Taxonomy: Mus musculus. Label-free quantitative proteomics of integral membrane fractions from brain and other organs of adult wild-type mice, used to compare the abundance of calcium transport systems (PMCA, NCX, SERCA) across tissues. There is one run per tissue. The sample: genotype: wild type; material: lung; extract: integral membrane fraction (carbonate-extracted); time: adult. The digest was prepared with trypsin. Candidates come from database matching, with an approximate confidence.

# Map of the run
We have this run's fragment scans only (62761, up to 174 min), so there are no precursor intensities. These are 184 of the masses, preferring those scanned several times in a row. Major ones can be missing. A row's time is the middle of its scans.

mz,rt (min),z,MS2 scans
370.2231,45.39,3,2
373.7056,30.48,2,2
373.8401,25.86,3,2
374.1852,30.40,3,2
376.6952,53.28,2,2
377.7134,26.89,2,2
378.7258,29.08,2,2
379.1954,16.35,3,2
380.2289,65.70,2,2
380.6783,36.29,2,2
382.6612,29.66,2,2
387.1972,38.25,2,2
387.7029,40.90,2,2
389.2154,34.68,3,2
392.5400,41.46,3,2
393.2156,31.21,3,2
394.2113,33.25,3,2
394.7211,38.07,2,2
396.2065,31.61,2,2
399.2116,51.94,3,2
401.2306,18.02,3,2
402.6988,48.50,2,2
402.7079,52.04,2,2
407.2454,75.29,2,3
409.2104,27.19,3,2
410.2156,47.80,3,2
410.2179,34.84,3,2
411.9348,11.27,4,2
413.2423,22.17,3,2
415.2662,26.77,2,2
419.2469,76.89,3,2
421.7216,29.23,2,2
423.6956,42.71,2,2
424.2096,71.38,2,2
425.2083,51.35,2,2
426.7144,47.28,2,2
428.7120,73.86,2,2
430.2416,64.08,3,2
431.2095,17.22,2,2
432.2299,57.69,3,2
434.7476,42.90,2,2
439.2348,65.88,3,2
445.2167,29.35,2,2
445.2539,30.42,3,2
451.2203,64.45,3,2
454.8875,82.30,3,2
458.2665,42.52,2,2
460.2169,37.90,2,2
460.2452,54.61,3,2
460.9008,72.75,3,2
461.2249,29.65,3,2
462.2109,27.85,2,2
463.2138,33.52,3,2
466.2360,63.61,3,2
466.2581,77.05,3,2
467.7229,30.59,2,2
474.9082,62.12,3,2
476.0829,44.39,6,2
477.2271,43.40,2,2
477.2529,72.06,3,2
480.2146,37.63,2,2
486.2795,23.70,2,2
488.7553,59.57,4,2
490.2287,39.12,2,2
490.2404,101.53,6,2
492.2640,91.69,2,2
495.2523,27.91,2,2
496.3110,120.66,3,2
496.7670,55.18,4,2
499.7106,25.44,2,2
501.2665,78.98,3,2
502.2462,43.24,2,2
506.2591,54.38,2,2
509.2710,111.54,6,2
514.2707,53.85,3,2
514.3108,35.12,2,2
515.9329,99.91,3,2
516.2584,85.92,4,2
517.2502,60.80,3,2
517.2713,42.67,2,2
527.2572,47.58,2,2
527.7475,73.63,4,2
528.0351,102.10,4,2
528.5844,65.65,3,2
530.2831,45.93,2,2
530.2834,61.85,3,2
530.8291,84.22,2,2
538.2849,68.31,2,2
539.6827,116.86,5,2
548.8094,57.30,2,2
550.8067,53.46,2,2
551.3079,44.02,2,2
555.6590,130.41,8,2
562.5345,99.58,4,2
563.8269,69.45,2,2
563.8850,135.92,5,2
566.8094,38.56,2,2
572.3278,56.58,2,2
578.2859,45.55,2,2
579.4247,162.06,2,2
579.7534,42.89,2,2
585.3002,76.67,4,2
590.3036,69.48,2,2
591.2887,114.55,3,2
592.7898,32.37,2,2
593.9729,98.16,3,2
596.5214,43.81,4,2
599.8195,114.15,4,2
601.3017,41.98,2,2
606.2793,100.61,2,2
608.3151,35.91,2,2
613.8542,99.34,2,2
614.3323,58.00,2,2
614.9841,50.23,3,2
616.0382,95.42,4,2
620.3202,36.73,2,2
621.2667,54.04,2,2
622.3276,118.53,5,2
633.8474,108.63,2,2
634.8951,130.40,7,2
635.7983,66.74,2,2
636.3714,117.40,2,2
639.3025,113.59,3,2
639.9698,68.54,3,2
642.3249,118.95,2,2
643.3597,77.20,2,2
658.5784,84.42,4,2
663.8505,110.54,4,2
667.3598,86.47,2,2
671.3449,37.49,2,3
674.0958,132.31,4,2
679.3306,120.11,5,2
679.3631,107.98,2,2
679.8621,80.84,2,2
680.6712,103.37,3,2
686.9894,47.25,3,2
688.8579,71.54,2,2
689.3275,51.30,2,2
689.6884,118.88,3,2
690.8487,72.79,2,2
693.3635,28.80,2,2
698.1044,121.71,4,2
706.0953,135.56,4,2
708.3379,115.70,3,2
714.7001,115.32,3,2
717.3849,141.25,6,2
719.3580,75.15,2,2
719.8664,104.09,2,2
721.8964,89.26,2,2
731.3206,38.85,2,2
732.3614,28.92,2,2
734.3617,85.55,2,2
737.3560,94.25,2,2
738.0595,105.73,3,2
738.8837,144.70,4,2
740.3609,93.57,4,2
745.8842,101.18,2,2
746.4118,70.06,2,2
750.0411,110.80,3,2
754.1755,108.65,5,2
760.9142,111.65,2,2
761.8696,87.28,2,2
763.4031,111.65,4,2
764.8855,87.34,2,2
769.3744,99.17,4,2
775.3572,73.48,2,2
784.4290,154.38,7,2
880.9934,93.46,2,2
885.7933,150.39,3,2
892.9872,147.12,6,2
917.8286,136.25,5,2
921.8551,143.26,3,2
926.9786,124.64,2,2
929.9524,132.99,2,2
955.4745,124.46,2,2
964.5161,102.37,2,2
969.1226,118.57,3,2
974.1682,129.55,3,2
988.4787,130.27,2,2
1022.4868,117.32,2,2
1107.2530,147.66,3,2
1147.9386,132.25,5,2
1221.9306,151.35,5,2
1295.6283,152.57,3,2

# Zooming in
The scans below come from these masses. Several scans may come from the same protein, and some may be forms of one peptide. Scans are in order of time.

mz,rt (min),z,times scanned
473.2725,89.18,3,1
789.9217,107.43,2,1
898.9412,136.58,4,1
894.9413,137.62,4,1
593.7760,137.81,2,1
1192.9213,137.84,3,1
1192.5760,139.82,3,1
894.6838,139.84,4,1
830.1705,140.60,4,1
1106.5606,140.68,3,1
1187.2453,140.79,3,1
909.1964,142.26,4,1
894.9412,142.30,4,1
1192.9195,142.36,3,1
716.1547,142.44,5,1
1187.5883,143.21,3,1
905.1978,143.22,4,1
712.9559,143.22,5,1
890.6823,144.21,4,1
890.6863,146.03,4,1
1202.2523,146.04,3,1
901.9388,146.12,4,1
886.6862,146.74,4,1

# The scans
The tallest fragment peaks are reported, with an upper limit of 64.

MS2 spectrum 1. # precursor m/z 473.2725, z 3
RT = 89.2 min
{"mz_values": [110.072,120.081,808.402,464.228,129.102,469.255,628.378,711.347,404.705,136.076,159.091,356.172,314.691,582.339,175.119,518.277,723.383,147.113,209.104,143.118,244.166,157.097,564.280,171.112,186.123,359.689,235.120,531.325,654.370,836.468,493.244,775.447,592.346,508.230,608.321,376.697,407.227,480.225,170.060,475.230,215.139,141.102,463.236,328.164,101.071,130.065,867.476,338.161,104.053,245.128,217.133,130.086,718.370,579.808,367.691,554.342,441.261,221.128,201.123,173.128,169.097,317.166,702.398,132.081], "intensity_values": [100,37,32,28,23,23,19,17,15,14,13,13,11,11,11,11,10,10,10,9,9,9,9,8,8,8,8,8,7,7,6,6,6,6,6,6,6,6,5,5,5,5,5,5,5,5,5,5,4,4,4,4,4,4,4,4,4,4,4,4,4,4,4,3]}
Likeliest peptide: HAFLILMK[+57.0215]YPK
Chance of being right: 0.75
Other possibilities: none found
From: Cytochrome P450 2F2 (Cyp2f2, P33267), if the peptide is right
Labelled peaks: imm(M) (104.053), imm(H) (110.072), imm(F) (120.081), y1-H2O (129.102), y1-NH3 (130.086), imm(Y) (136.076), y1 (147.113), b2 (209.104), y2 (244.166), MK[+57.0215] internal (317.166), b3-H2O (338.161), b3 (356.172), y3 (407.227), a4 (441.261), b4 (469.255), MK[+57.0215]Y internal (480.225), a5 (554.342), b5 (582.339), y4 (592.346), y5 (723.383), y6 (836.468)

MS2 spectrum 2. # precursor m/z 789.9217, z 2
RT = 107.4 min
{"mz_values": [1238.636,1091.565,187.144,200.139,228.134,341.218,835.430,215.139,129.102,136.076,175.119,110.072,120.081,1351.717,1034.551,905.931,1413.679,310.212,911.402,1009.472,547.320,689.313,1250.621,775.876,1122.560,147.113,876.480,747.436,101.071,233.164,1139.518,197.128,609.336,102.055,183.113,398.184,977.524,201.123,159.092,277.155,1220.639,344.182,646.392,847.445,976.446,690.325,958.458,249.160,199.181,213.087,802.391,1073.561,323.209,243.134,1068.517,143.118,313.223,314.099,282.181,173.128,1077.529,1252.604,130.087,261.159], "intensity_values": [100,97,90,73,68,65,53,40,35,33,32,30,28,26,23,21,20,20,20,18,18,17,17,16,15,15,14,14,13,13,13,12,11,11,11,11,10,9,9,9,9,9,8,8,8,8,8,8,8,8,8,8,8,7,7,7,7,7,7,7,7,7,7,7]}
Likeliest peptide: NLLFGGTETVGTTLR
Chance of being right: 0.90
Other possibilities: none found
From: Cytochrome P450 2F2 (Cyp2f2, P33267)
Labelled peaks: imm(E) (102.055), imm(F) (120.081), TV-CO internal (173.128), y1 (175.119), TV-H2O internal (183.113), TL-CO internal (187.144), TL-H2O internal (197.128), a2 (200.139), TV internal (201.123), TL internal (215.139), b2 (228.134), LF-CO internal (233.164), LF internal (261.159), a3 (313.223), b3-H2O (323.209), b3 (341.218), y5 (547.320), y6 (646.392), y7 (747.436), y8 (876.480), y9 (977.524), y10 (1034.551), y11-H2O (1073.561), y11 (1091.565), y12-H2O (1220.639), y12 (1238.636), y13 (1351.717)

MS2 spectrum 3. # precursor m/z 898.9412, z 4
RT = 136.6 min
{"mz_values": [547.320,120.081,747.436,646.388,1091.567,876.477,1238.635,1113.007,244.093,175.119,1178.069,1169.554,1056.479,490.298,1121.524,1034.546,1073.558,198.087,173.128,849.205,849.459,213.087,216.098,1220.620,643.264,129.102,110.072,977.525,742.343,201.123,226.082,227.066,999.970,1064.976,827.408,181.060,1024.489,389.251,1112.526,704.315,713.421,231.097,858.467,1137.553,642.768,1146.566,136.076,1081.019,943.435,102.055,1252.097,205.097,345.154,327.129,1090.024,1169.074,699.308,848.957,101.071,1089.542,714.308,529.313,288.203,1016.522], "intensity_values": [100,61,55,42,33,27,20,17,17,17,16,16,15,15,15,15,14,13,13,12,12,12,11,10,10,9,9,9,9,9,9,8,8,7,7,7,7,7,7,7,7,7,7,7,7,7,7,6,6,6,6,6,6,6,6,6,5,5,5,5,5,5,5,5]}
Compared with scan 2, this peptide measures about 2013.91 Da heavier. Recurring here: scan 2's y5, y6, y7, y8, y9, y10, y11 and y12.
Likeliest peptide: QDPLSHFNM[+15.9949]DTLLM[+15.9949]TTHNLLFGGTETVGTTLR
Chance of being right: 0.99
Other possibilities: none found
From: Cytochrome P450 2F2 (Cyp2f2, P33267)
Labelled peaks: a1 (101.071), imm(E) (102.055), imm(H) (110.072), imm(F) (120.081), LS-CO internal (173.128), y1 (175.119), LS internal (201.123), FG internal (205.097), DP internal (213.087), a2 (216.098), b2-H2O (226.082), b2-NH3 (227.066), TE internal (231.097), b2 (244.093), y2 (288.203), y3 (389.251), y4 (490.298), y5-H2O (529.313), y5 (547.320), b11-H2O(2+) (642.768), b11-NH3(2+) (643.264), y6 (646.388), b12-H2O(2+) (699.308), y7 (747.436), y16-H2O(2+) (849.459), y8 (876.477), y9 (977.525), y10 (1034.546), b18(2+) (1064.976), y11-H2O (1073.558), y11 (1091.567), b19-NH3(2+) (1113.007), b19(2+) (1121.524), b20-NH3(2+) (1169.554), b20(2+) (1178.069), y12-H2O (1220.620), y12 (1238.635)

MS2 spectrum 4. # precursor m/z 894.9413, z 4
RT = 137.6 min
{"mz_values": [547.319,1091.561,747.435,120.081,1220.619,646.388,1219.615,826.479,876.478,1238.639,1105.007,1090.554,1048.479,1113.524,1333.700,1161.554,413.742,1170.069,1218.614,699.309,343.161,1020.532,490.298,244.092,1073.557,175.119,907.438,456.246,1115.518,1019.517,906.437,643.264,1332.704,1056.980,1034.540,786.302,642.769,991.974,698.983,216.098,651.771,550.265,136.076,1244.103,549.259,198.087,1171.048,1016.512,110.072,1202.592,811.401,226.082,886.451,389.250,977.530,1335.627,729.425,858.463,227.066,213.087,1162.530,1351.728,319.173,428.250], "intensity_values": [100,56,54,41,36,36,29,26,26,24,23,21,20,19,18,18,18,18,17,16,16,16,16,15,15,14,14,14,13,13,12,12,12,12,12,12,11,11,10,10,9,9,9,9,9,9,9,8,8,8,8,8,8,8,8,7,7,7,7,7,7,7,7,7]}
Against scan 3, the neutral mass is about 16.00 Da lighter. The peaks in common include that scan's y5, y6, y7, y8, y9, y10, y11 and y12. Shifted by that mass, divided by the ion's charge: that scan's b18(2+) to 1056.980, b19(2+) to 1113.524, b20(2+) to 1170.069.
Likeliest peptide: QDPLSHFNM[+15.9949]DTLLMTTHNLLFGGTETVGTTLR
Chance of being right: 0.80
Other possibilities: QDPLSHFNMDTLLM[+15.9949]TTHNLLFGGTETVGTTLR, 0.20
Positional isomers that this scan does not fully resolve.
From: Cytochrome P450 2F2 (Cyp2f2, P33267)
Labelled peaks (first sequence): imm(H) (110.072), imm(F) (120.081), y1 (175.119), DP internal (213.087), a2 (216.098), b2-H2O (226.082), b2-NH3 (227.066), b2 (244.092), y3 (389.250), y4 (490.298), y5 (547.319), b11-H2O(2+) (642.769), b11-NH3(2+) (643.264), y6 (646.388), b11(2+) (651.771), b12-H2O(2+) (699.309), y7-H2O (729.425), y7 (747.435), y16(2+) (858.463), y8 (876.478), y9 (977.530), y19-NH3(2+) (1016.512), y10 (1034.540), b18-NH3(2+) (1048.479), b18(2+) (1056.980), y11-H2O (1073.557), y11 (1091.561), b19-NH3(2+) (1105.007), b19(2+) (1113.524), b20-NH3(2+) (1161.554), b20(2+) (1170.069), y12-H2O (1220.619), y12 (1238.639), y13-H2O (1333.700), y13 (1351.728)
Likely also present: LGGDLLQALNEITESGR (2+), giving y3 (319.173), b4 (343.161), b5 (456.246), y5 (549.259)

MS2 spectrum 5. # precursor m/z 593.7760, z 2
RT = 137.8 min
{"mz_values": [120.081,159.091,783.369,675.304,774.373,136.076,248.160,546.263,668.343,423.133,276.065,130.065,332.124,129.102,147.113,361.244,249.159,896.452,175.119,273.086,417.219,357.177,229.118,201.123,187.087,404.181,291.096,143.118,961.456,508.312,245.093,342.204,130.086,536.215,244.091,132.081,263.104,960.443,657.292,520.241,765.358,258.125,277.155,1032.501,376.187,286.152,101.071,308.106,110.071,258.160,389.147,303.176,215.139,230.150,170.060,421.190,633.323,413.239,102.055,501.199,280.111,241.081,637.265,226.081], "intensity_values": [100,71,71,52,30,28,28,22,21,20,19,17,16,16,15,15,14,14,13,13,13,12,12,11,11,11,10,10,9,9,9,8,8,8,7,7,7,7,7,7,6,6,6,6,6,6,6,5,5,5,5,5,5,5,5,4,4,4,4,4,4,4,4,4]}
Likeliest peptide: [+27.9949]-DFIDC[+57.0215]FLTK
Chance of being right: 0.85
Other possibilities: none found
From: Cytochrome P450 2F2 (Cyp2f2, P33267)
Labelled peaks: imm(F) (120.081), y1-H2O (129.102), y1-NH3 (130.086), y1 (147.113), y2-H2O (230.150), y2 (248.160), a2 (263.104), b2-H2O (273.086), b2 (291.096), y3 (361.244), a3 (376.187), IDC[+57.0215] internal (389.147), b3 (404.181), C[+57.0215]FL internal (421.190), DC[+57.0215]F internal (423.133), b4-H2O (501.199), y4 (508.312), FIDC[+57.0215] internal (536.215), y5 (668.343), y6-H2O (765.358), y6 (783.369), y7 (896.452)

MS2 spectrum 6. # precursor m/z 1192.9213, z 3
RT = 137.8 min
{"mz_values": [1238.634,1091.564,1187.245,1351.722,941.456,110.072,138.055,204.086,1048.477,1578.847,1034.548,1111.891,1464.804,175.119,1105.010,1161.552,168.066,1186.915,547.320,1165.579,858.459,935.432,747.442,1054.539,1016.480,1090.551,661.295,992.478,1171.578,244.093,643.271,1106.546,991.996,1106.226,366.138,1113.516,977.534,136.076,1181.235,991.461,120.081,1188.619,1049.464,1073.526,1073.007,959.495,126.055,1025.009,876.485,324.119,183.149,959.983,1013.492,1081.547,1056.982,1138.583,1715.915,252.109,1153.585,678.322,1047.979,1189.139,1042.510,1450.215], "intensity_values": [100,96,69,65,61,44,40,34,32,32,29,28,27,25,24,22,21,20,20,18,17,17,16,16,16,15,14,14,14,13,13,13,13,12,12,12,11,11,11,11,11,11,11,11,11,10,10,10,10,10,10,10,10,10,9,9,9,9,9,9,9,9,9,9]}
Compared with scan 3, this peptide measures about 15.99 Da lighter. The peaks in common include that scan's y1, y5, y7, y8, y9, y10, y11 and y12. Moved by the same mass, divided by the ion's charge: that scan's b18(2+) to 1056.982, b19(2+) to 1113.516.
Likeliest peptide: QDPLSHFNM[+15.9949]DTLLMTTHNLLFGGTETVGTTLR
Chance of being right: 0.85
Other possibilities: QDPLSHFNMDTLLM[+15.9949]TTHNLLFGGTETVGTTLR, 0.15
Positional isomers that this scan does not fully resolve.
From: Cytochrome P450 2F2 (Cyp2f2, P33267)
Labelled peaks (first sequence): imm(H) (110.072), imm(F) (120.081), y1 (175.119), b2 (244.093), HN internal (252.109), b3-NH3 (324.119), y5 (547.320), b11-NH3(2+) (643.271), b6-NH3 (661.295), b6 (678.322), y7 (747.442), y16(2+) (858.459), y8 (876.485), y18(2+) (959.495), y9 (977.534), b17-NH3(2+) (991.461), y19(2+) (1025.009), y10 (1034.548), b18-H2O(2+) (1047.979), b18-NH3(2+) (1048.477), b18(2+) (1056.982), y20(2+) (1081.547), y11 (1091.564), b19-NH3(2+) (1105.010), y30(3+) (1111.891), b19(2+) (1113.516), b20-NH3(2+) (1161.552), prec-H2O(3+) (1186.915), prec-NH3(3+) (1187.245), y22(2+) (1188.619), y12 (1238.634), y13 (1351.722), y26(2+) (1450.215), y14 (1464.804), y15 (1578.847), y16 (1715.915)

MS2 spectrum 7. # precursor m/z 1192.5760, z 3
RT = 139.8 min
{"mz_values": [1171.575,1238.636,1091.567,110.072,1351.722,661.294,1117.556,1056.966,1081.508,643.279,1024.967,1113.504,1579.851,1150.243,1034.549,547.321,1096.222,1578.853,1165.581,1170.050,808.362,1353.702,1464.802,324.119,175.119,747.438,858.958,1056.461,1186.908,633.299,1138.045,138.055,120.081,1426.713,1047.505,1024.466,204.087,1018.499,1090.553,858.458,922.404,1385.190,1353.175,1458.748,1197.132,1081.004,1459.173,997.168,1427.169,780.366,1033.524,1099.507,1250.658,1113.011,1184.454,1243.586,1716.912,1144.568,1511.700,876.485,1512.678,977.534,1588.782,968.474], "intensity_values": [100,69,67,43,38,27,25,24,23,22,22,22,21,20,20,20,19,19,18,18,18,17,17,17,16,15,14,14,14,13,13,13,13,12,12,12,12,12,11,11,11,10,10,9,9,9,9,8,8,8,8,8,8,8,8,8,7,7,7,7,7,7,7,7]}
Relative to scan 6, this peptide measures about 1.04 Da lighter. Shared peaks include that scan's y9, y10, y11, y12, y13, y14, y15 and y16(2+). Moved by the same mass, divided by the ion's charge: that scan's b18(2+) to 1056.461, b19(2+) to 1113.011.
Likeliest peptide: [-17.0265]-QDPLSHFNM[+15.9949]DTLLM[+15.9949]TTHNLLFGGTETVGTTLR
Chance of being right: 0.99
Other possibilities: none found
From: Cytochrome P450 2F2 (Cyp2f2, P33267)
Labelled peaks: imm(H) (110.072), imm(F) (120.081), y1 (175.119), b3 (324.119), y5 (547.321), a6 (633.299), b6-H2O (643.279), b6 (661.294), y7 (747.438), a7 (780.366), b7 (808.362), y16(2+) (858.458), y16(2+) iso1 (858.958), y8 (876.485), b8 (922.404), y9 (977.534), y10 (1034.549), b18(2+) (1056.461), b18(2+) iso1 (1056.966), y11 (1091.567), b19(2+) (1113.011), b10 (1184.454), prec-NH3(3+) (1186.908), y12 (1238.636), y13 (1351.722), y14 (1464.802), b13 (1511.700), y15 (1578.853), y15 iso1 (1579.851)

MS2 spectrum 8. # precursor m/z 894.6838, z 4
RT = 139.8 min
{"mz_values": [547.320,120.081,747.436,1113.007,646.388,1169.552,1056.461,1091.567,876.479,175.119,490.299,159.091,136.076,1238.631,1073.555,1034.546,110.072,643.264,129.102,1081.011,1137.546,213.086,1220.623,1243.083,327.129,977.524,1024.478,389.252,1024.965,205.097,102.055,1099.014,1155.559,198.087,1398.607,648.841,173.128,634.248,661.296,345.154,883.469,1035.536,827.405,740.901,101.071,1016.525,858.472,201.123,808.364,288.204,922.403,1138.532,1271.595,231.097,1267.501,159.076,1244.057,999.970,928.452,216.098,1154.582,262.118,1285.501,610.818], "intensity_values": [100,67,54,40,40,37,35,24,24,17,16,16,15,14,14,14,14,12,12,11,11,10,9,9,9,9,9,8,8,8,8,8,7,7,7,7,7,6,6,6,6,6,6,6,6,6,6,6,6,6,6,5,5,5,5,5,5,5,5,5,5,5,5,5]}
The same neutral mass as scan 7, in a different charge state and at about the same time. Shared peaks include that scan's y1, y5, y7, y8, y9, y10, y11 and y12.
Likeliest peptide: [-17.0265]-QDPLSHFNM[+15.9949]DTLLM[+15.9949]TTHNLLFGGTETVGTTLR
Chance of being right: 0.99
Other possibilities: none found
From: Cytochrome P450 2F2 (Cyp2f2, P33267)
Labelled peaks: imm(Q) (101.071), imm(E) (102.055), imm(H) (110.072), imm(F) (120.081), GT internal (159.076), LS-CO internal (173.128), y1 (175.119), GGT-H2O internal (198.087), LS internal (201.123), FG internal (205.097), DP internal (213.086), GGT internal (216.098), TE internal (231.097), FN internal (262.118), y2 (288.204), y3 (389.252), y4 (490.299), y5 (547.320), y12-H2O(2+) (610.818), b11-H2O(2+) (634.248), b11(2+) (643.264), y6 (646.388), b6 (661.296), y7 (747.436), b7 (808.364), y8 (876.479), b8 (922.403), y9 (977.524), y10-H2O (1016.525), y10 (1034.546), b18(2+) (1056.461), y11-H2O (1073.555), y11 (1091.567), b19(2+) (1113.007), y31(3+) (1155.559), b20(2+) (1169.552), y12-H2O (1220.623), y12 (1238.631), b21(2+) (1243.083), b11-H2O (1267.501), b22(2+) (1271.595), b11 (1285.501), b12 (1398.607)

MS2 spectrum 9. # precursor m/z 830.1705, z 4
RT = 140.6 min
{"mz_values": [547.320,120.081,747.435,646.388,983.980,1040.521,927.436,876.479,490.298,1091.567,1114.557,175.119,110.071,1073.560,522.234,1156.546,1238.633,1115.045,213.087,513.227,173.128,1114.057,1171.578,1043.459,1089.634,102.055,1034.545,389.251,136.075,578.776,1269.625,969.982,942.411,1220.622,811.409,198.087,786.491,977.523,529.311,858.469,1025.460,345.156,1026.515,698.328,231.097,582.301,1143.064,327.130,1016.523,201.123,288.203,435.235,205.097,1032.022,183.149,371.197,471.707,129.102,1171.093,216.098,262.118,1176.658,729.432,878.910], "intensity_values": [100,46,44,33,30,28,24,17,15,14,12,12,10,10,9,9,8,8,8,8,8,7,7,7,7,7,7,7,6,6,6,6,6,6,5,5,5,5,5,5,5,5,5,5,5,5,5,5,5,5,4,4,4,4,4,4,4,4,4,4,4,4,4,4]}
Relative to scan 2, the neutral mass is about 1738.82 Da heavier. Shared peaks include scan 2's y5, y6, y7, y8, y9, y10, y11 and y12.
Likeliest peptide: PLSHFNMDTLLMTTHNLLFGGTETVGTTLR
Chance of being right: 0.99
Other possibilities: none found
From: Cytochrome P450 2F2 (Cyp2f2, P33267)
Labelled peaks: imm(E) (102.055), imm(H) (110.071), imm(F) (120.081), LS-CO internal (173.128), y1 (175.119), a2 (183.149), GGT-H2O internal (198.087), LS internal (201.123), FG internal (205.097), TE-H2O internal (213.087), GGT internal (216.098), TE internal (231.097), FN internal (262.118), y2 (288.203), y3 (389.251), b4 (435.235), b8(2+) (471.707), y4 (490.298), b9-H2O(2+) (513.227), b9(2+) (522.234), y5-H2O (529.311), y5 (547.320), b10(2+) (578.776), b5 (582.301), y6 (646.388), y7-H2O (729.432), y7 (747.435), y8 (876.479), b16(2+) (927.436), b8 (942.411), y9 (977.523), b17(2+) (983.980), b9-H2O (1025.460), y10 (1034.545), b18(2+) (1040.521), b9 (1043.459), y11-H2O (1073.560), y11 (1091.567), b19(2+) (1114.057), b19(2+) iso1 (1114.557), b10 (1156.546), y12-H2O (1220.622), y12 (1238.633), b11 (1269.625)

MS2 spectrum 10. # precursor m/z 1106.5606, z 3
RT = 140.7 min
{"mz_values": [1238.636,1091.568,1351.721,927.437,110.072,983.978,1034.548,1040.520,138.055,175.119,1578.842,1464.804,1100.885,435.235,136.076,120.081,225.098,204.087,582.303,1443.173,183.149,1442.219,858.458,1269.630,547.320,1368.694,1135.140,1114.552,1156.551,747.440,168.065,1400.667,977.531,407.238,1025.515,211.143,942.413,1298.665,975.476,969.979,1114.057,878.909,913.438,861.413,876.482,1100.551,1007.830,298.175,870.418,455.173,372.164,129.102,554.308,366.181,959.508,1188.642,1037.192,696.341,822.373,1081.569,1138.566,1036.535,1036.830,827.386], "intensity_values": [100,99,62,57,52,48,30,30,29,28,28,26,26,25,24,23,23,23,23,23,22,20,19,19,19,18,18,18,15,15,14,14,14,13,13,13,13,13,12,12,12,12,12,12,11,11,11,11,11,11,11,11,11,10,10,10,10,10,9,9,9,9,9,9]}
The same neutral mass as scan 9, in a different charge state and at about the same time. The peaks in common include scan 9's y1, y5, y7, y8, y9, y10, y11 and y12.
Likeliest peptide: PLSHFNMDTLLMTTHNLLFGGTETVGTTLR
Chance of being right: 0.99
Other possibilities: none found
From: Cytochrome P450 2F2 (Cyp2f2, P33267)
Labelled peaks: imm(H) (110.072), imm(F) (120.081), y1 (175.119), a2 (183.149), b2 (211.143), SH internal (225.098), b3 (298.175), SHF internal (372.164), a4 (407.238), b4 (435.235), y5 (547.320), a5 (554.308), b5 (582.303), b6 (696.341), y7 (747.440), b7 (827.386), y16(2+) (858.458), b15-H2O(2+) (861.413), b15(2+) (870.418), y8 (876.482), b16(2+) (927.437), b8 (942.413), y18(2+) (959.508), b17-NH3(2+) (975.476), y9 (977.531), b17(2+) (983.978), y10 (1034.548), b18(2+) (1040.520), y20(2+) (1081.569), y11 (1091.568), prec-H2O(3+) (1100.551), prec-NH3(3+) (1100.885), b19(2+) (1114.057), b19(2+) iso1 (1114.552), b10 (1156.551), y22(2+) (1188.642), y12 (1238.636), b11 (1269.630), y13 (1351.721), y25(2+) (1368.694), b12 (1400.667), y26(2+) (1442.219), y14 (1464.804), y15 (1578.842)

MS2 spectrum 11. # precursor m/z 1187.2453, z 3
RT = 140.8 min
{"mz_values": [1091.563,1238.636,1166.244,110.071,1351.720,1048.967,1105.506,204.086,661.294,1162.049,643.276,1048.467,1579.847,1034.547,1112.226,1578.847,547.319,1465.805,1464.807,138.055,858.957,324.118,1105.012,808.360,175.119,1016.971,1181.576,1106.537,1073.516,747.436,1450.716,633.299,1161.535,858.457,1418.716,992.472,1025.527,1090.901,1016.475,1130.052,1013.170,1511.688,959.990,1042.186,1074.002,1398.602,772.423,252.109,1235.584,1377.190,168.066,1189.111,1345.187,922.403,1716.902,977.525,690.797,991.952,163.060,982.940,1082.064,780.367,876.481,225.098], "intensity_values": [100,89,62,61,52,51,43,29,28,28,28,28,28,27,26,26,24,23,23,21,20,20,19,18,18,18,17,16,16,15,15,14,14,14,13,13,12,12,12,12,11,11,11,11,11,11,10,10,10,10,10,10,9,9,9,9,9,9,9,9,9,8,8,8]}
Relative to scan 8, the neutral mass is about 15.99 Da lighter. The peaks in common include scan 8's y1, y5, y7, y8, y9, y10, y11 and y12. Moved by the same mass, divided by the ion's charge: scan 8's b18(2+) to 1048.467, b19(2+) to 1105.012.
Likeliest peptide: [-17.0265]-QDPLSHFNM[+15.9949]DTLLMTTHNLLFGGTETVGTTLR
Chance of being right: 0.98
Other possibilities: none found
From: Cytochrome P450 2F2 (Cyp2f2, P33267)
Labelled peaks: imm(H) (110.071), y1 (175.119), SH internal (225.098), HN internal (252.109), b3 (324.118), y5 (547.319), a6 (633.299), b6-H2O (643.276), b6 (661.294), b12-H2O(2+) (690.797), y7 (747.436), a7 (780.367), b7 (808.360), y16(2+) (858.457), y16(2+) iso1 (858.957), y8 (876.481), b8 (922.403), y9 (977.525), y10 (1034.547), b18(2+) (1048.467), b18(2+) iso1 (1048.967), y11 (1091.563), b19(2+) (1105.012), b19(2+) iso1 (1105.506), prec-NH3(3+) (1181.576), y12 (1238.636), y13 (1351.720), b12 (1398.602), y14 (1464.807), y14 iso1 (1465.805), b13 (1511.688), y15 (1578.847), y15 iso1 (1579.847)

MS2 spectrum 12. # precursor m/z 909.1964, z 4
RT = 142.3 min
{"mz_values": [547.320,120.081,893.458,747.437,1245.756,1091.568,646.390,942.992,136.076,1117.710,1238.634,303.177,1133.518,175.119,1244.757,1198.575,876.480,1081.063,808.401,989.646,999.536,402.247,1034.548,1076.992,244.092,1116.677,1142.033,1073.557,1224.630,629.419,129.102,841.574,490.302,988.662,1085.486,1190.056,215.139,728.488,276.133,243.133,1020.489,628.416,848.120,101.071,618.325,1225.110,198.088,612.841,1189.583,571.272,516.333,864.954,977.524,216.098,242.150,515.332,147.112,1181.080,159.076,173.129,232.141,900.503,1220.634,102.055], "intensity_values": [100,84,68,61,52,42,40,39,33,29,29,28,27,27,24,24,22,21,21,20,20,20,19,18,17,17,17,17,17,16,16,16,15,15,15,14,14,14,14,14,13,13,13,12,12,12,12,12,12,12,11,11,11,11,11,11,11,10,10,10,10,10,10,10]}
Likeliest peptide: QDPLSH[+57.0215]FNM[+15.9949]DTLLMTTHNLLFGGTETVGTTLR
Chance of being right: 0.15
Other possibilities: QDPLSHFNM[+15.9949]DTLLMTTH[+57.0215]NLLFGGTETVGTTLR, 0.15
Positional isomers that this scan does not fully resolve.
From: Cytochrome P450 2F2 (Cyp2f2, P33267), if the peptide is right
Labelled peaks (first sequence): a1 (101.071), imm(E) (102.055), imm(F) (120.081), GT internal (159.076), y1 (175.119), TL internal (215.139), a2 (216.098), b2 (244.092), y4 (490.302), y5 (547.320), y6 (646.390), y7 (747.437), y8 (876.480), y9 (977.524), y10 (1034.548), y11-H2O (1073.557), b18(2+) (1085.486), y11 (1091.568), b19-NH3(2+) (1133.518), b19(2+) (1142.033), b20-NH3(2+) (1190.056), b20(2+) (1198.575), y12-H2O (1220.634), y12 (1238.634)

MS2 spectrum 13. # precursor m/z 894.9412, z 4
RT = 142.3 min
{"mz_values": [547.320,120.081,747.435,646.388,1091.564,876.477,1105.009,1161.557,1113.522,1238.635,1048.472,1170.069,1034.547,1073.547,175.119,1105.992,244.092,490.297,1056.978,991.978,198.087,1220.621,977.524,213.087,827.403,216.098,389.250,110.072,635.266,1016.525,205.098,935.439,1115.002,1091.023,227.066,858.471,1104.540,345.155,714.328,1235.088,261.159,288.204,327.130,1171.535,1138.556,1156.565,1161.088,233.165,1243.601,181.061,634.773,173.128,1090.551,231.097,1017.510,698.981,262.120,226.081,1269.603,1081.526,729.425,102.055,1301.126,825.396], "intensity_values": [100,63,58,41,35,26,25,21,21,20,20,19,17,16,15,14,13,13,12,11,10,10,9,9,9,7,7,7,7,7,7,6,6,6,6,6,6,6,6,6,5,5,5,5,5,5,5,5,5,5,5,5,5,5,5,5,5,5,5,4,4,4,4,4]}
Same neutral mass as scan 6, in a different charge state, but 4 min later. A modification may sit on another residue here, which would move the fragments between the two sites. Shared peaks include scan 6's y1, y5, y7, y8, y9, y10, y11 and y12.
Likeliest peptide: QDPLSHFNMDTLLM[+15.9949]TTHNLLFGGTETVGTTLR
Chance of being right: 0.50
Other possibilities: QDPLSHFNM[+15.9949]DTLLMTTHNLLFGGTETVGTTLR, 0.45
Positional isomers that this scan does not fully resolve.
From: Cytochrome P450 2F2 (Cyp2f2, P33267)
Labelled peaks (first sequence): imm(E) (102.055), imm(H) (110.072), imm(F) (120.081), y1 (175.119), FG internal (205.098), DP internal (213.087), a2 (216.098), b2-H2O (226.081), b2-NH3 (227.066), TE internal (231.097), LF-CO internal (233.165), b2 (244.092), LF internal (261.159), FN internal (262.120), y2 (288.204), y3 (389.250), y4 (490.297), y5 (547.320), b11-H2O(2+) (634.773), b11-NH3(2+) (635.266), y6 (646.388), y7-H2O (729.425), y7 (747.435), b7 (825.396), y8 (876.477), y9 (977.524), y10 (1034.547), b18-NH3(2+) (1048.472), b18(2+) (1056.978), y11 (1091.564), b19-NH3(2+) (1105.009), b19(2+) (1113.522), b20-NH3(2+) (1161.557), b20(2+) (1170.069), y12-H2O (1220.621), b21-NH3(2+) (1235.088), y12 (1238.635), b21(2+) (1243.601)

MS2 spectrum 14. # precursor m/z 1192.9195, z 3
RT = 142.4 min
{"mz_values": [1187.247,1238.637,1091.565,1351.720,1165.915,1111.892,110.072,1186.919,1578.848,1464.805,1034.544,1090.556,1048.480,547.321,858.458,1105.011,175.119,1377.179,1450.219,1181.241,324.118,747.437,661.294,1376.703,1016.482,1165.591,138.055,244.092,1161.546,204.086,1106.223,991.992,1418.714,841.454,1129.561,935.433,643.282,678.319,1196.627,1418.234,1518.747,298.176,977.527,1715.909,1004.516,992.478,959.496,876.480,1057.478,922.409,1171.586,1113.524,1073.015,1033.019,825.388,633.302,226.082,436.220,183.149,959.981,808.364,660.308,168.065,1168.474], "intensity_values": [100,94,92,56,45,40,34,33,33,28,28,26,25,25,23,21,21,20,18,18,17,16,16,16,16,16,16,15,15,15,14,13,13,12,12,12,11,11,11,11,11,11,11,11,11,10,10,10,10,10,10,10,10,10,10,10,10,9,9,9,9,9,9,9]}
Same precursor as scan 6, but 5 min later. A modification may sit on another residue here, which would move the fragments between the two sites. Shared peaks include scan 6's y13, y14, y15, y16, y16(2+), y18(2+), y26(2+) and y30(3+).
Likeliest peptide: QDPLSHFNMDTLLM[+15.9949]TTHNLLFGGTETVGTTLR
Chance of being right: 0.99
Other possibilities: none found
From: Cytochrome P450 2F2 (Cyp2f2, P33267)
Labelled peaks: imm(H) (110.072), y1 (175.119), b2-H2O (226.082), b2 (244.092), PLS internal (298.176), b3-NH3 (324.118), b4-H2O (436.220), y5 (547.321), b6-H2O (660.308), b6-NH3 (661.294), b6 (678.319), y7 (747.437), b7-NH3 (808.364), b7 (825.388), y16(2+) (858.458), y8 (876.480), b8-NH3 (922.409), y18(2+) (959.496), y9 (977.527), y19(2+) (1033.019), y10 (1034.544), y11 (1091.565), b19-NH3(2+) (1105.011), y30(3+) (1111.892), b19(2+) (1113.524), b20-NH3(2+) (1161.546), b10-NH3 (1168.474), prec-CH4SO(3+) (1171.586), prec-H2O(3+) (1186.919), prec-NH3(3+) (1187.247), y22(2+) (1196.627), y12 (1238.637), y13 (1351.720), y26(2+) (1450.219), y14 (1464.805), y27(2+) (1518.747), y15 (1578.848), y16 (1715.909)

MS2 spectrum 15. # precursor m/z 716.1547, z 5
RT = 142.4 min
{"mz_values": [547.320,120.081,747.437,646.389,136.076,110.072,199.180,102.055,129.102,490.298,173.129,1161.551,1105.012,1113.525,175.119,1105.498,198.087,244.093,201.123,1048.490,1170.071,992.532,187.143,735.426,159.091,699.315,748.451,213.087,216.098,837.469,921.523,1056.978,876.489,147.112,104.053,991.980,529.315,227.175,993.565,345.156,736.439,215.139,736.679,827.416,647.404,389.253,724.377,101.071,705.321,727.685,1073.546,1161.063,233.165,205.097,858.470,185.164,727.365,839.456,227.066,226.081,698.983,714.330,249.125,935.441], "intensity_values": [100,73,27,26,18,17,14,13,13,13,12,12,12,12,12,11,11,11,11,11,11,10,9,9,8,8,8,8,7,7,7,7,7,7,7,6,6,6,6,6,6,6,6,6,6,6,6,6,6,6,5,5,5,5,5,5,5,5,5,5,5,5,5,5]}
Likeliest peptide: QDPLSHFNM[+15.9949]DTLLMTTHNLLFGGTETVGTTLR
Chance of being right: 0.45
Other possibilities: QDPLSHFNMDTLLM[+15.9949]TTHNLLFGGTETVGTTLR, 0.45
Positional isomers that this scan does not fully resolve.
From: Cytochrome P450 2F2 (Cyp2f2, P33267)
Labelled peaks (first sequence): a1 (101.071), imm(E) (102.055), imm(M) (104.053), imm(H) (110.072), imm(F) (120.081), LS-CO internal (173.129), y1 (175.119), TL-CO internal (187.143), LS internal (201.123), FG internal (205.097), DP internal (213.087), TL internal (215.139), a2 (216.098), b2-H2O (226.081), b2-NH3 (227.066), b2 (244.093), y3 (389.253), y4 (490.298), y5-H2O (529.315), y5 (547.320), y6 (646.389), b12-H2O(2+) (699.315), y7 (747.437), y8 (876.489), b18(2+) (1056.978), b19-NH3(2+) (1105.012), b19(2+) (1113.525), b20-H2O(2+) (1161.063), b20-NH3(2+) (1161.551), b20(2+) (1170.071)
Likely also present: LLSHC[+57.0215]LLVTLASHHPADFTPAVHASLDKFLASVSTVLTSK (6+), giving y1 (147.112), b2 (227.175), b6 (724.377), y7 (735.426), b7 (837.469), y9 (921.523)

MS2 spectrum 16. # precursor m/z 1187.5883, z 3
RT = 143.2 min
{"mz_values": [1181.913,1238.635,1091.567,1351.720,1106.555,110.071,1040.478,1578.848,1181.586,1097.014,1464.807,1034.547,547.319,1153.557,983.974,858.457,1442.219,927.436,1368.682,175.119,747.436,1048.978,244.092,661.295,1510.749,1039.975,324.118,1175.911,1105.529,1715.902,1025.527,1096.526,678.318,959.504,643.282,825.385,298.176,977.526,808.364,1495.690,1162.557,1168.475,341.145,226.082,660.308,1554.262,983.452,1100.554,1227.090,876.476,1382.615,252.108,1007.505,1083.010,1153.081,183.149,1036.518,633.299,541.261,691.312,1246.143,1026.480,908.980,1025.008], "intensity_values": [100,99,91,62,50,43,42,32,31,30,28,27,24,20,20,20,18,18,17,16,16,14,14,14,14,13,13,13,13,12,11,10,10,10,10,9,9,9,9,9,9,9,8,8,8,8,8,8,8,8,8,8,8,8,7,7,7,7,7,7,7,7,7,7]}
Compared with scan 14, this peptide measures about 15.99 Da lighter. Shared peaks include that scan's y11, y12, y13, y14, y15, y16, y16(2+) and y18(2+). Shifted by that mass, divided by the ion's charge: that scan's b19(2+) to 1105.529, y26(2+) to 1442.219, y27(2+) to 1510.749, y30(3+) to 1106.555.
Likeliest peptide: QDPLSHFNMDTLLMTTHNLLFGGTETVGTTLR
Chance of being right: 0.99
Other possibilities: none found
From: Cytochrome P450 2F2 (Cyp2f2, P33267)
Labelled peaks: imm(H) (110.071), y1 (175.119), b2-H2O (226.082), b2 (244.092), HN internal (252.108), PLS internal (298.176), b3-NH3 (324.118), b3 (341.145), b5 (541.261), y5 (547.319), b6-H2O (660.308), b6-NH3 (661.295), b6 (678.318), b12-H2O(2+) (691.312), y7 (747.436), b7-NH3 (808.364), b7 (825.385), y16(2+) (858.457), y8 (876.476), y17(2+) (908.980), y18(2+) (959.504), y9 (977.526), b17-NH3(2+) (983.452), y10 (1034.547), b18-H2O(2+) (1039.975), b18(2+) (1048.978), y11 (1091.567), b19-NH3(2+) (1097.014), b19(2+) (1105.529), y30(3+) (1106.555), b20-NH3(2+) (1153.557), b10-NH3 (1168.475), prec-H2O(3+) (1181.586), prec-NH3(3+) (1181.913), b21-NH3(2+) (1227.090), y12 (1238.635), y23(2+) (1246.143), y13 (1351.720), y25(2+) (1368.682), b12-NH3 (1382.615), y26(2+) (1442.219), y14 (1464.807), b13-NH3 (1495.690), y27(2+) (1510.749), y28(2+) (1554.262), y15 (1578.848), y16 (1715.902)

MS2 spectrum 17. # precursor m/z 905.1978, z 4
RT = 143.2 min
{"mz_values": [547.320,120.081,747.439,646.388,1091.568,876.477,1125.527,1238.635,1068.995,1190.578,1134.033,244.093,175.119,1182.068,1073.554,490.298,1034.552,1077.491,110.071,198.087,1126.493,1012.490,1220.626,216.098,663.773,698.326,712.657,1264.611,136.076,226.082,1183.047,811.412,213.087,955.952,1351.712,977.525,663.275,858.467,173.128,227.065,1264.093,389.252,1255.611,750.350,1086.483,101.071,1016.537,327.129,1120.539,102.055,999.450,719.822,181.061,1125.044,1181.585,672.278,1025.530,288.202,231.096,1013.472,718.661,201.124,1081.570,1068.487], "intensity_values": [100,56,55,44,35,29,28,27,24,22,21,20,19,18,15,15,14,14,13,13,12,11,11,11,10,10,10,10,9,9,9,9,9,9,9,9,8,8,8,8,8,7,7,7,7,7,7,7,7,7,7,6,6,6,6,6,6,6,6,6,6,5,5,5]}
Likeliest peptide: QDPLSH[+57.0215]FNMDTLLMTTHNLLFGGTETVGTTLR
Chance of being right: 0.50
Other possibilities: QDPLSHFNMD[+57.0215]TLLMTTHNLLFGGTETVGTTLR, 0.10; QDPLSHFNMDTLLMTTH[+57.0215]NLLFGGTETVGTTLR, 0.05
Positional isomers that this scan does not fully resolve.
From: Cytochrome P450 2F2 (Cyp2f2, P33267), if the peptide is right
Labelled peaks (first sequence): a1 (101.071), imm(E) (102.055), imm(H) (110.071), imm(F) (120.081), LS-CO internal (173.128), y1 (175.119), LS internal (201.124), DP internal (213.087), a2 (216.098), b2-H2O (226.082), b2-NH3 (227.065), TE internal (231.096), b2 (244.093), y2 (288.202), y3 (389.252), y4 (490.298), y5 (547.320), y6 (646.388), b11-H2O(2+) (663.275), b11-NH3(2+) (663.773), b18(3+) (718.661), b12-H2O(2+) (719.822), y7 (747.439), y16(2+) (858.467), y8 (876.477), y9 (977.525), y10-H2O (1016.537), y10 (1034.552), b18-H2O(2+) (1068.487), y11-H2O (1073.554), b18(2+) (1077.491), y20(2+) (1081.570), y11 (1091.568), b19-NH3(2+) (1125.527), b19(2+) (1134.033), b20-NH3(2+) (1182.068), b20(2+) (1190.578), y12-H2O (1220.626), y12 (1238.635), y13 (1351.712)

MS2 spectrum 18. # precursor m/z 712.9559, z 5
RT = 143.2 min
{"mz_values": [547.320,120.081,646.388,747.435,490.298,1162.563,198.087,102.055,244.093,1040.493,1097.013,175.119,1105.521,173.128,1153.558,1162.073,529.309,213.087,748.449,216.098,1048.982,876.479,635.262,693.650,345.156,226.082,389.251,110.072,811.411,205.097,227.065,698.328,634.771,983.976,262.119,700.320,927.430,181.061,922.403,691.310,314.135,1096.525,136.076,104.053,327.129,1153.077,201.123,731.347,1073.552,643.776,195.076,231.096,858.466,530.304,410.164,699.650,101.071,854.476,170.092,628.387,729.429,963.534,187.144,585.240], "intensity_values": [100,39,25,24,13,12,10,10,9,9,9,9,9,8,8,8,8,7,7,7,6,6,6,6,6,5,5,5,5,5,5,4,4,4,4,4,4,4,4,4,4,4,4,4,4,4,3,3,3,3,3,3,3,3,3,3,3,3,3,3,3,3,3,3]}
Same neutral mass as scan 16, at another charge and at about the same time. Recurring here: scan 16's b2, b18(2+), b19(2+), y1, y5, y7 and y8.
Likeliest peptide: QDPLSHFNMDTLLMTTHNLLFGGTETVGTTLR
Chance of being right: 0.90
Other possibilities: none found
From: Cytochrome P450 2F2 (Cyp2f2, P33267)
Labelled peaks: a1 (101.071), imm(E) (102.055), imm(M) (104.053), imm(H) (110.072), imm(F) (120.081), LS-CO internal (173.128), y1 (175.119), LS internal (201.123), FG internal (205.097), DP internal (213.087), a2 (216.098), b2-H2O (226.082), b2-NH3 (227.065), TE internal (231.096), b2 (244.093), FN internal (262.119), y3 (389.251), y4 (490.298), y5-H2O (529.309), y5 (547.320), b11-H2O(2+) (634.771), b11-NH3(2+) (635.262), b11(2+) (643.776), y6 (646.388), b12-H2O(2+) (691.310), b18(3+) (699.650), b12(2+) (700.320), y7-H2O (729.429), y7 (747.435), y8 (876.479), b8-NH3 (922.403), b18(2+) (1048.982), y11-H2O (1073.552), b19-H2O(2+) (1096.525), b19-NH3(2+) (1097.013), b19(2+) (1105.521), b20-NH3(2+) (1153.558), b20(2+) (1162.073)

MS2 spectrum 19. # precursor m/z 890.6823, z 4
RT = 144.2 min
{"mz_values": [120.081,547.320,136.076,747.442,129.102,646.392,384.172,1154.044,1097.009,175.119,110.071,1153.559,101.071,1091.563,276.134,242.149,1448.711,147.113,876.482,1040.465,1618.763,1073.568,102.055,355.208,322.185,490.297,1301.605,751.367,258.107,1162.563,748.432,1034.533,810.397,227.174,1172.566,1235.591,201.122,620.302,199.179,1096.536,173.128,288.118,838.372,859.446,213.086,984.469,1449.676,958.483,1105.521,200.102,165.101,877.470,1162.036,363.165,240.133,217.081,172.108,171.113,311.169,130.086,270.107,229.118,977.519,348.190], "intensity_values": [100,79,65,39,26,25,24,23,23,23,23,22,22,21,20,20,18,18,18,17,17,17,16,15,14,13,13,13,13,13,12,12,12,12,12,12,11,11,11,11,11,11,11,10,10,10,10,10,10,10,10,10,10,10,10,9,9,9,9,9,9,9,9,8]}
Likeliest peptide: [-17.0265]-QDPLSHFNM[+15.9949]DTLLMTTHNLLFGGTETVGTTLR
Chance of being right: 0.50
Other possibilities: [-17.0265]-QDPLSHFNMDTLLM[+15.9949]TTHNLLFGGTETVGTTLR, 0.40
Positional isomers that this scan does not fully resolve.
From: Cytochrome P450 2F2 (Cyp2f2, P33267)
Labelled peaks (first sequence): imm(Q) (101.071), imm(E) (102.055), imm(H) (110.071), imm(F) (120.081), y1 (175.119), GTE-H2O internal (270.107), GTE internal (288.118), FGGT internal (363.165), y4 (490.297), y5 (547.320), y6 (646.392), y7 (747.442), y8-NH3 (859.446), y8 (876.482), y9 (977.519), y10 (1034.533), y11-H2O (1073.568), y11 (1091.563)

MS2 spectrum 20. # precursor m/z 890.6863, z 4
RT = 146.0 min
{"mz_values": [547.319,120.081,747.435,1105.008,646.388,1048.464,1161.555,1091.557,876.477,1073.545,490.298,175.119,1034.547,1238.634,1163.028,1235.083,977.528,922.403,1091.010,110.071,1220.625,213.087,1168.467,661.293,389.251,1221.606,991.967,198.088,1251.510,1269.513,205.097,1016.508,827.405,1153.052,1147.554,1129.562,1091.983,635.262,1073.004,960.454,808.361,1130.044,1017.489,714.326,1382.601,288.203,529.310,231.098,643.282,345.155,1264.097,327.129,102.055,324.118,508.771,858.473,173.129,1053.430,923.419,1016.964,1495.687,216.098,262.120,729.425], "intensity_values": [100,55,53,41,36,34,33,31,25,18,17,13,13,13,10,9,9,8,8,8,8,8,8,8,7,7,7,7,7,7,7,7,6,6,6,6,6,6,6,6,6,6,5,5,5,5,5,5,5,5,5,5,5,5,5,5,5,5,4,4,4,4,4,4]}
The same neutral mass as scan 11, at another charge, but 5 min later. A modification may sit on another residue here, which would move the fragments between the two sites. Shared peaks include that scan's b19(2+), y1, y5, y7, y8, y9, y10 and y12.
Likeliest peptide: [-17.0265]-QDPLSHFNMDTLLM[+15.9949]TTHNLLFGGTETVGTTLR
Chance of being right: 0.99
Other possibilities: none found
From: Cytochrome P450 2F2 (Cyp2f2, P33267)
Labelled peaks: imm(E) (102.055), imm(H) (110.071), imm(F) (120.081), y1 (175.119), GGT-H2O internal (198.088), FG internal (205.097), DP internal (213.087), GGT internal (216.098), TE internal (231.098), FN internal (262.120), y2 (288.203), b3 (324.118), y3 (389.251), y4 (490.298), y10-H2O(2+) (508.771), y5-H2O (529.310), y5 (547.319), b11(2+) (635.262), b6-H2O (643.282), y6 (646.388), b6 (661.293), y7-H2O (729.425), y7 (747.435), b7 (808.361), y8 (876.477), b8 (922.403), y9 (977.528), y10 (1034.547), b18(2+) (1048.464), b19(2+) (1105.008), b20(2+) (1161.555), b10 (1168.467), y12-H2O (1220.625), y12-NH3 (1221.606), b21(2+) (1235.083), y12 (1238.634), b11-H2O (1251.510), b11 (1269.513), b12 (1382.601), b13 (1495.687)

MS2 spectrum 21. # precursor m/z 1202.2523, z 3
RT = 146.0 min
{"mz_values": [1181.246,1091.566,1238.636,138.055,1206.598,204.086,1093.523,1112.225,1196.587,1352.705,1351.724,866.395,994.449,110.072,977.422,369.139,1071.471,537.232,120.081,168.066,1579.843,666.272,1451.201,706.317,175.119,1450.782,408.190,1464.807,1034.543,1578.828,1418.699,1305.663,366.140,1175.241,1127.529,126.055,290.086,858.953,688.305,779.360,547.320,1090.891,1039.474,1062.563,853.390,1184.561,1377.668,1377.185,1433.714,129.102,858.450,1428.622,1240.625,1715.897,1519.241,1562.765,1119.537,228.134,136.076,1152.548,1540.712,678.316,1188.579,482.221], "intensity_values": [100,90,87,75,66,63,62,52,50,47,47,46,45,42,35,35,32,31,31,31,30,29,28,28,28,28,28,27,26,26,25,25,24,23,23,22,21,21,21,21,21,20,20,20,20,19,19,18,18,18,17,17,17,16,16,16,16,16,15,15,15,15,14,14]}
Likeliest peptide: [+27.9949]-QDPLSHFNMDTLLM[+15.9949]TTHNLLFGGTETVGTTLR
Chance of being right: 0.30
Other possibilities: [+27.9949]-QDPLSHFNM[+15.9949]DTLLMTTHNLLFGGTETVGTTLR, 0.10
Positional isomers that this scan does not fully resolve.
From: Cytochrome P450 2F2 (Cyp2f2, P33267), if the peptide is right
Labelled peaks (first sequence): imm(H) (110.072), imm(F) (120.081), y1 (175.119), b3 (369.139), b4 (482.221), y5 (547.320), a6 (678.316), b6-H2O (688.305), b6 (706.317), b7 (853.390), y16(2+) (858.450), y16(2+) iso1 (858.953), y10 (1034.543), y11 (1091.566), b19(2+) (1127.529), prec-NH3(3+) (1196.587), y12 (1238.636), y13 (1351.724), y14 (1464.807), b13 (1540.712), y15 (1578.828), y15 iso1 (1579.843), y16 (1715.897)

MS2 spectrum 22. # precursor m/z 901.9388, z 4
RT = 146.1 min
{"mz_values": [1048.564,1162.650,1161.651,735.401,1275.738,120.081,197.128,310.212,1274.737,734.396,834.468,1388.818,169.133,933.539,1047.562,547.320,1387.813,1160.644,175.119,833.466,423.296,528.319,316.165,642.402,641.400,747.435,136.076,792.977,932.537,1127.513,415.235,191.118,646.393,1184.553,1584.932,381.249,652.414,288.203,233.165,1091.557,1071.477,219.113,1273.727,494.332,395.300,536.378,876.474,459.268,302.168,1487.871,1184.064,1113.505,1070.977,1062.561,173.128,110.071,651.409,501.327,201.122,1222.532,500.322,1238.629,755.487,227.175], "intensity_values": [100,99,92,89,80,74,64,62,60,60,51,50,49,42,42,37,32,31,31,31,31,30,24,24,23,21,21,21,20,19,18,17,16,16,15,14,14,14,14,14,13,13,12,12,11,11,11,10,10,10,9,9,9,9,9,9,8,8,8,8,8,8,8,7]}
Likeliest peptide: [+27.9949]-QDPLSHFNMDTLLM[+15.9949]TTHNLLFGGTETVGTTLR
Chance of being right: 0.30
Other possibilities: none found
From: Cytochrome P450 2F2 (Cyp2f2, P33267), if the peptide is right
Labelled peaks: imm(H) (110.071), imm(F) (120.081), y1 (175.119), y2 (288.203), y5 (547.320), y6 (646.393), y7 (747.435), y8 (876.474), b18(2+) (1070.977), b18(2+) iso1 (1071.477), y11 (1091.557), b19(2+) (1127.513), b20(2+) (1184.064), y12 (1238.629)

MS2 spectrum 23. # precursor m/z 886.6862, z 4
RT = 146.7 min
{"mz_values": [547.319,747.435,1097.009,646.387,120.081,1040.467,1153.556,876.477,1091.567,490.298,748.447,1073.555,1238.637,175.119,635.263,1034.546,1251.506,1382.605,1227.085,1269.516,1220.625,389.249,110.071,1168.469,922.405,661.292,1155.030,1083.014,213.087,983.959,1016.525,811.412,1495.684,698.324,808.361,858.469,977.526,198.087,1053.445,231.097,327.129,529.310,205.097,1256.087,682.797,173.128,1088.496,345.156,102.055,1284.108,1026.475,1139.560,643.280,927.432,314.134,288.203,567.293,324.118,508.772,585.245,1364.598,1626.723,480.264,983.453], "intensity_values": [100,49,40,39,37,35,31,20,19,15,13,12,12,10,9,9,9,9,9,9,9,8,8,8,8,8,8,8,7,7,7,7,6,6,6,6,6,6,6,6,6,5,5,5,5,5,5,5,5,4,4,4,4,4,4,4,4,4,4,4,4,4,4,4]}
Against scan 11, the neutral mass is about 16.00 Da lighter. Shared peaks include scan 11's y1, y5, y7, y8, y9, y10, y11 and y12. Moved by the same mass, divided by the ion's charge: that scan's b12 to 1382.605, b13 to 1495.684, b18(2+) to 1040.467, b19(2+) to 1097.009.
Likeliest peptide: [-17.0265]-QDPLSHFNMDTLLMTTHNLLFGGTETVGTTLR
Chance of being right: 0.99
Other possibilities: none found
From: Cytochrome P450 2F2 (Cyp2f2, P33267)
Labelled peaks: imm(E) (102.055), imm(H) (110.071), imm(F) (120.081), y1 (175.119), FG internal (205.097), DP internal (213.087), TE internal (231.097), y2 (288.203), b3 (324.118), y3 (389.249), y9-H2O(2+) (480.264), y4 (490.298), y10-H2O(2+) (508.772), y5-H2O (529.310), y5 (547.319), b11(2+) (635.263), b6-H2O (643.280), y6 (646.387), b6 (661.292), b12-H2O(2+) (682.797), y7 (747.435), b7 (808.361), y8 (876.477), b8 (922.405), y9 (977.526), b17(2+) (983.453), b17(2+) iso1 (983.959), y10 (1034.546), b18(2+) (1040.467), b9 (1053.445), y11-H2O (1073.555), b19-NH3(2+) (1088.496), y11 (1091.567), b19(2+) (1097.009), b20(2+) (1153.556), b10 (1168.469), y12-H2O (1220.625), b21(2+) (1227.085), y12 (1238.637), b11-H2O (1251.506), b11 (1269.516), b23(2+) (1284.108), b12-H2O (1364.598), b12 (1382.605), b13 (1495.684), b14 (1626.723)

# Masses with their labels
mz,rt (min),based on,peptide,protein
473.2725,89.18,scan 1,HAFLILMK[+57.0215]YPK (uncertain),"Cyp2f2, if the peptide is right"
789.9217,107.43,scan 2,NLLFGGTETVGTTLR,Cyp2f2
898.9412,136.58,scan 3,QDPLSHFNM[+15.9949]DTLLM[+15.9949]TTHNLLFGGTETVGTTLR,Cyp2f2
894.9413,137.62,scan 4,QDPLSHFNM[+15.9949]DTLLMTTHNLLFGGTETVGTTLR (site uncertain),Cyp2f2
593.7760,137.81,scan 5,[+27.9949]-DFIDC[+57.0215]FLTK,Cyp2f2
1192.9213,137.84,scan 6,QDPLSHFNM[+15.9949]DTLLMTTHNLLFGGTETVGTTLR (site uncertain),Cyp2f2
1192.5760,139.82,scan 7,[-17.0265]-QDPLSHFNM[+15.9949]DTLLM[+15.9949]TTHNLLFGGTETVGTTLR,Cyp2f2
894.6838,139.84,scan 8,[-17.0265]-QDPLSHFNM[+15.9949]DTLLM[+15.9949]TTHNLLFGGTETVGTTLR,Cyp2f2
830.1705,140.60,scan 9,PLSHFNMDTLLMTTHNLLFGGTETVGTTLR,Cyp2f2
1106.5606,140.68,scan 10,PLSHFNMDTLLMTTHNLLFGGTETVGTTLR,Cyp2f2
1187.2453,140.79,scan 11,[-17.0265]-QDPLSHFNM[+15.9949]DTLLMTTHNLLFGGTETVGTTLR,Cyp2f2
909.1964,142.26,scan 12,QDPLSH[+57.0215]FNM[+15.9949]DTLLMTTHNLLFGGTETVGTTLR (only a guess),"Cyp2f2, if the peptide is right"
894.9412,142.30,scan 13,QDPLSHFNMDTLLM[+15.9949]TTHNLLFGGTETVGTTLR (site uncertain),Cyp2f2
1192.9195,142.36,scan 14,QDPLSHFNMDTLLM[+15.9949]TTHNLLFGGTETVGTTLR,Cyp2f2
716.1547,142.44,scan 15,QDPLSHFNM[+15.9949]DTLLMTTHNLLFGGTETVGTTLR (site uncertain),Cyp2f2
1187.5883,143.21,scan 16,QDPLSHFNMDTLLMTTHNLLFGGTETVGTTLR,Cyp2f2
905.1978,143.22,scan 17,QDPLSH[+57.0215]FNMDTLLMTTHNLLFGGTETVGTTLR (only a guess),"Cyp2f2, if the peptide is right"
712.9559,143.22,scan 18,QDPLSHFNMDTLLMTTHNLLFGGTETVGTTLR,Cyp2f2
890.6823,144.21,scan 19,[-17.0265]-QDPLSHFNM[+15.9949]DTLLMTTHNLLFGGTETVGTTLR (site uncertain),Cyp2f2
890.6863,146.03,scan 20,[-17.0265]-QDPLSHFNMDTLLM[+15.9949]TTHNLLFGGTETVGTTLR,Cyp2f2
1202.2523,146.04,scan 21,[+27.9949]-QDPLSHFNMDTLLM[+15.9949]TTHNLLFGGTETVGTTLR (only a guess),"Cyp2f2, if the peptide is right"
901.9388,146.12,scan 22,[+27.9949]-QDPLSHFNMDTLLM[+15.9949]TTHNLLFGGTETVGTTLR (only a guess),"Cyp2f2, if the peptide is right"
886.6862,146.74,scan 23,[-17.0265]-QDPLSHFNMDTLLMTTHNLLFGGTETVGTTLR,Cyp2f2

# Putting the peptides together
- Scans 2, 3, 4, 5, 6, 7, 8, 9, 10, 11, 13, 14, 15, 16, 18, 19, 20 and 23: 4 peptides of Cytochrome P450 2F2 (Cyp2f2, P33267). These scans cover residues 263-271 and 277-308 of its 491 residues. Scans 1, 12, 17, 21 and 22 may belong here too.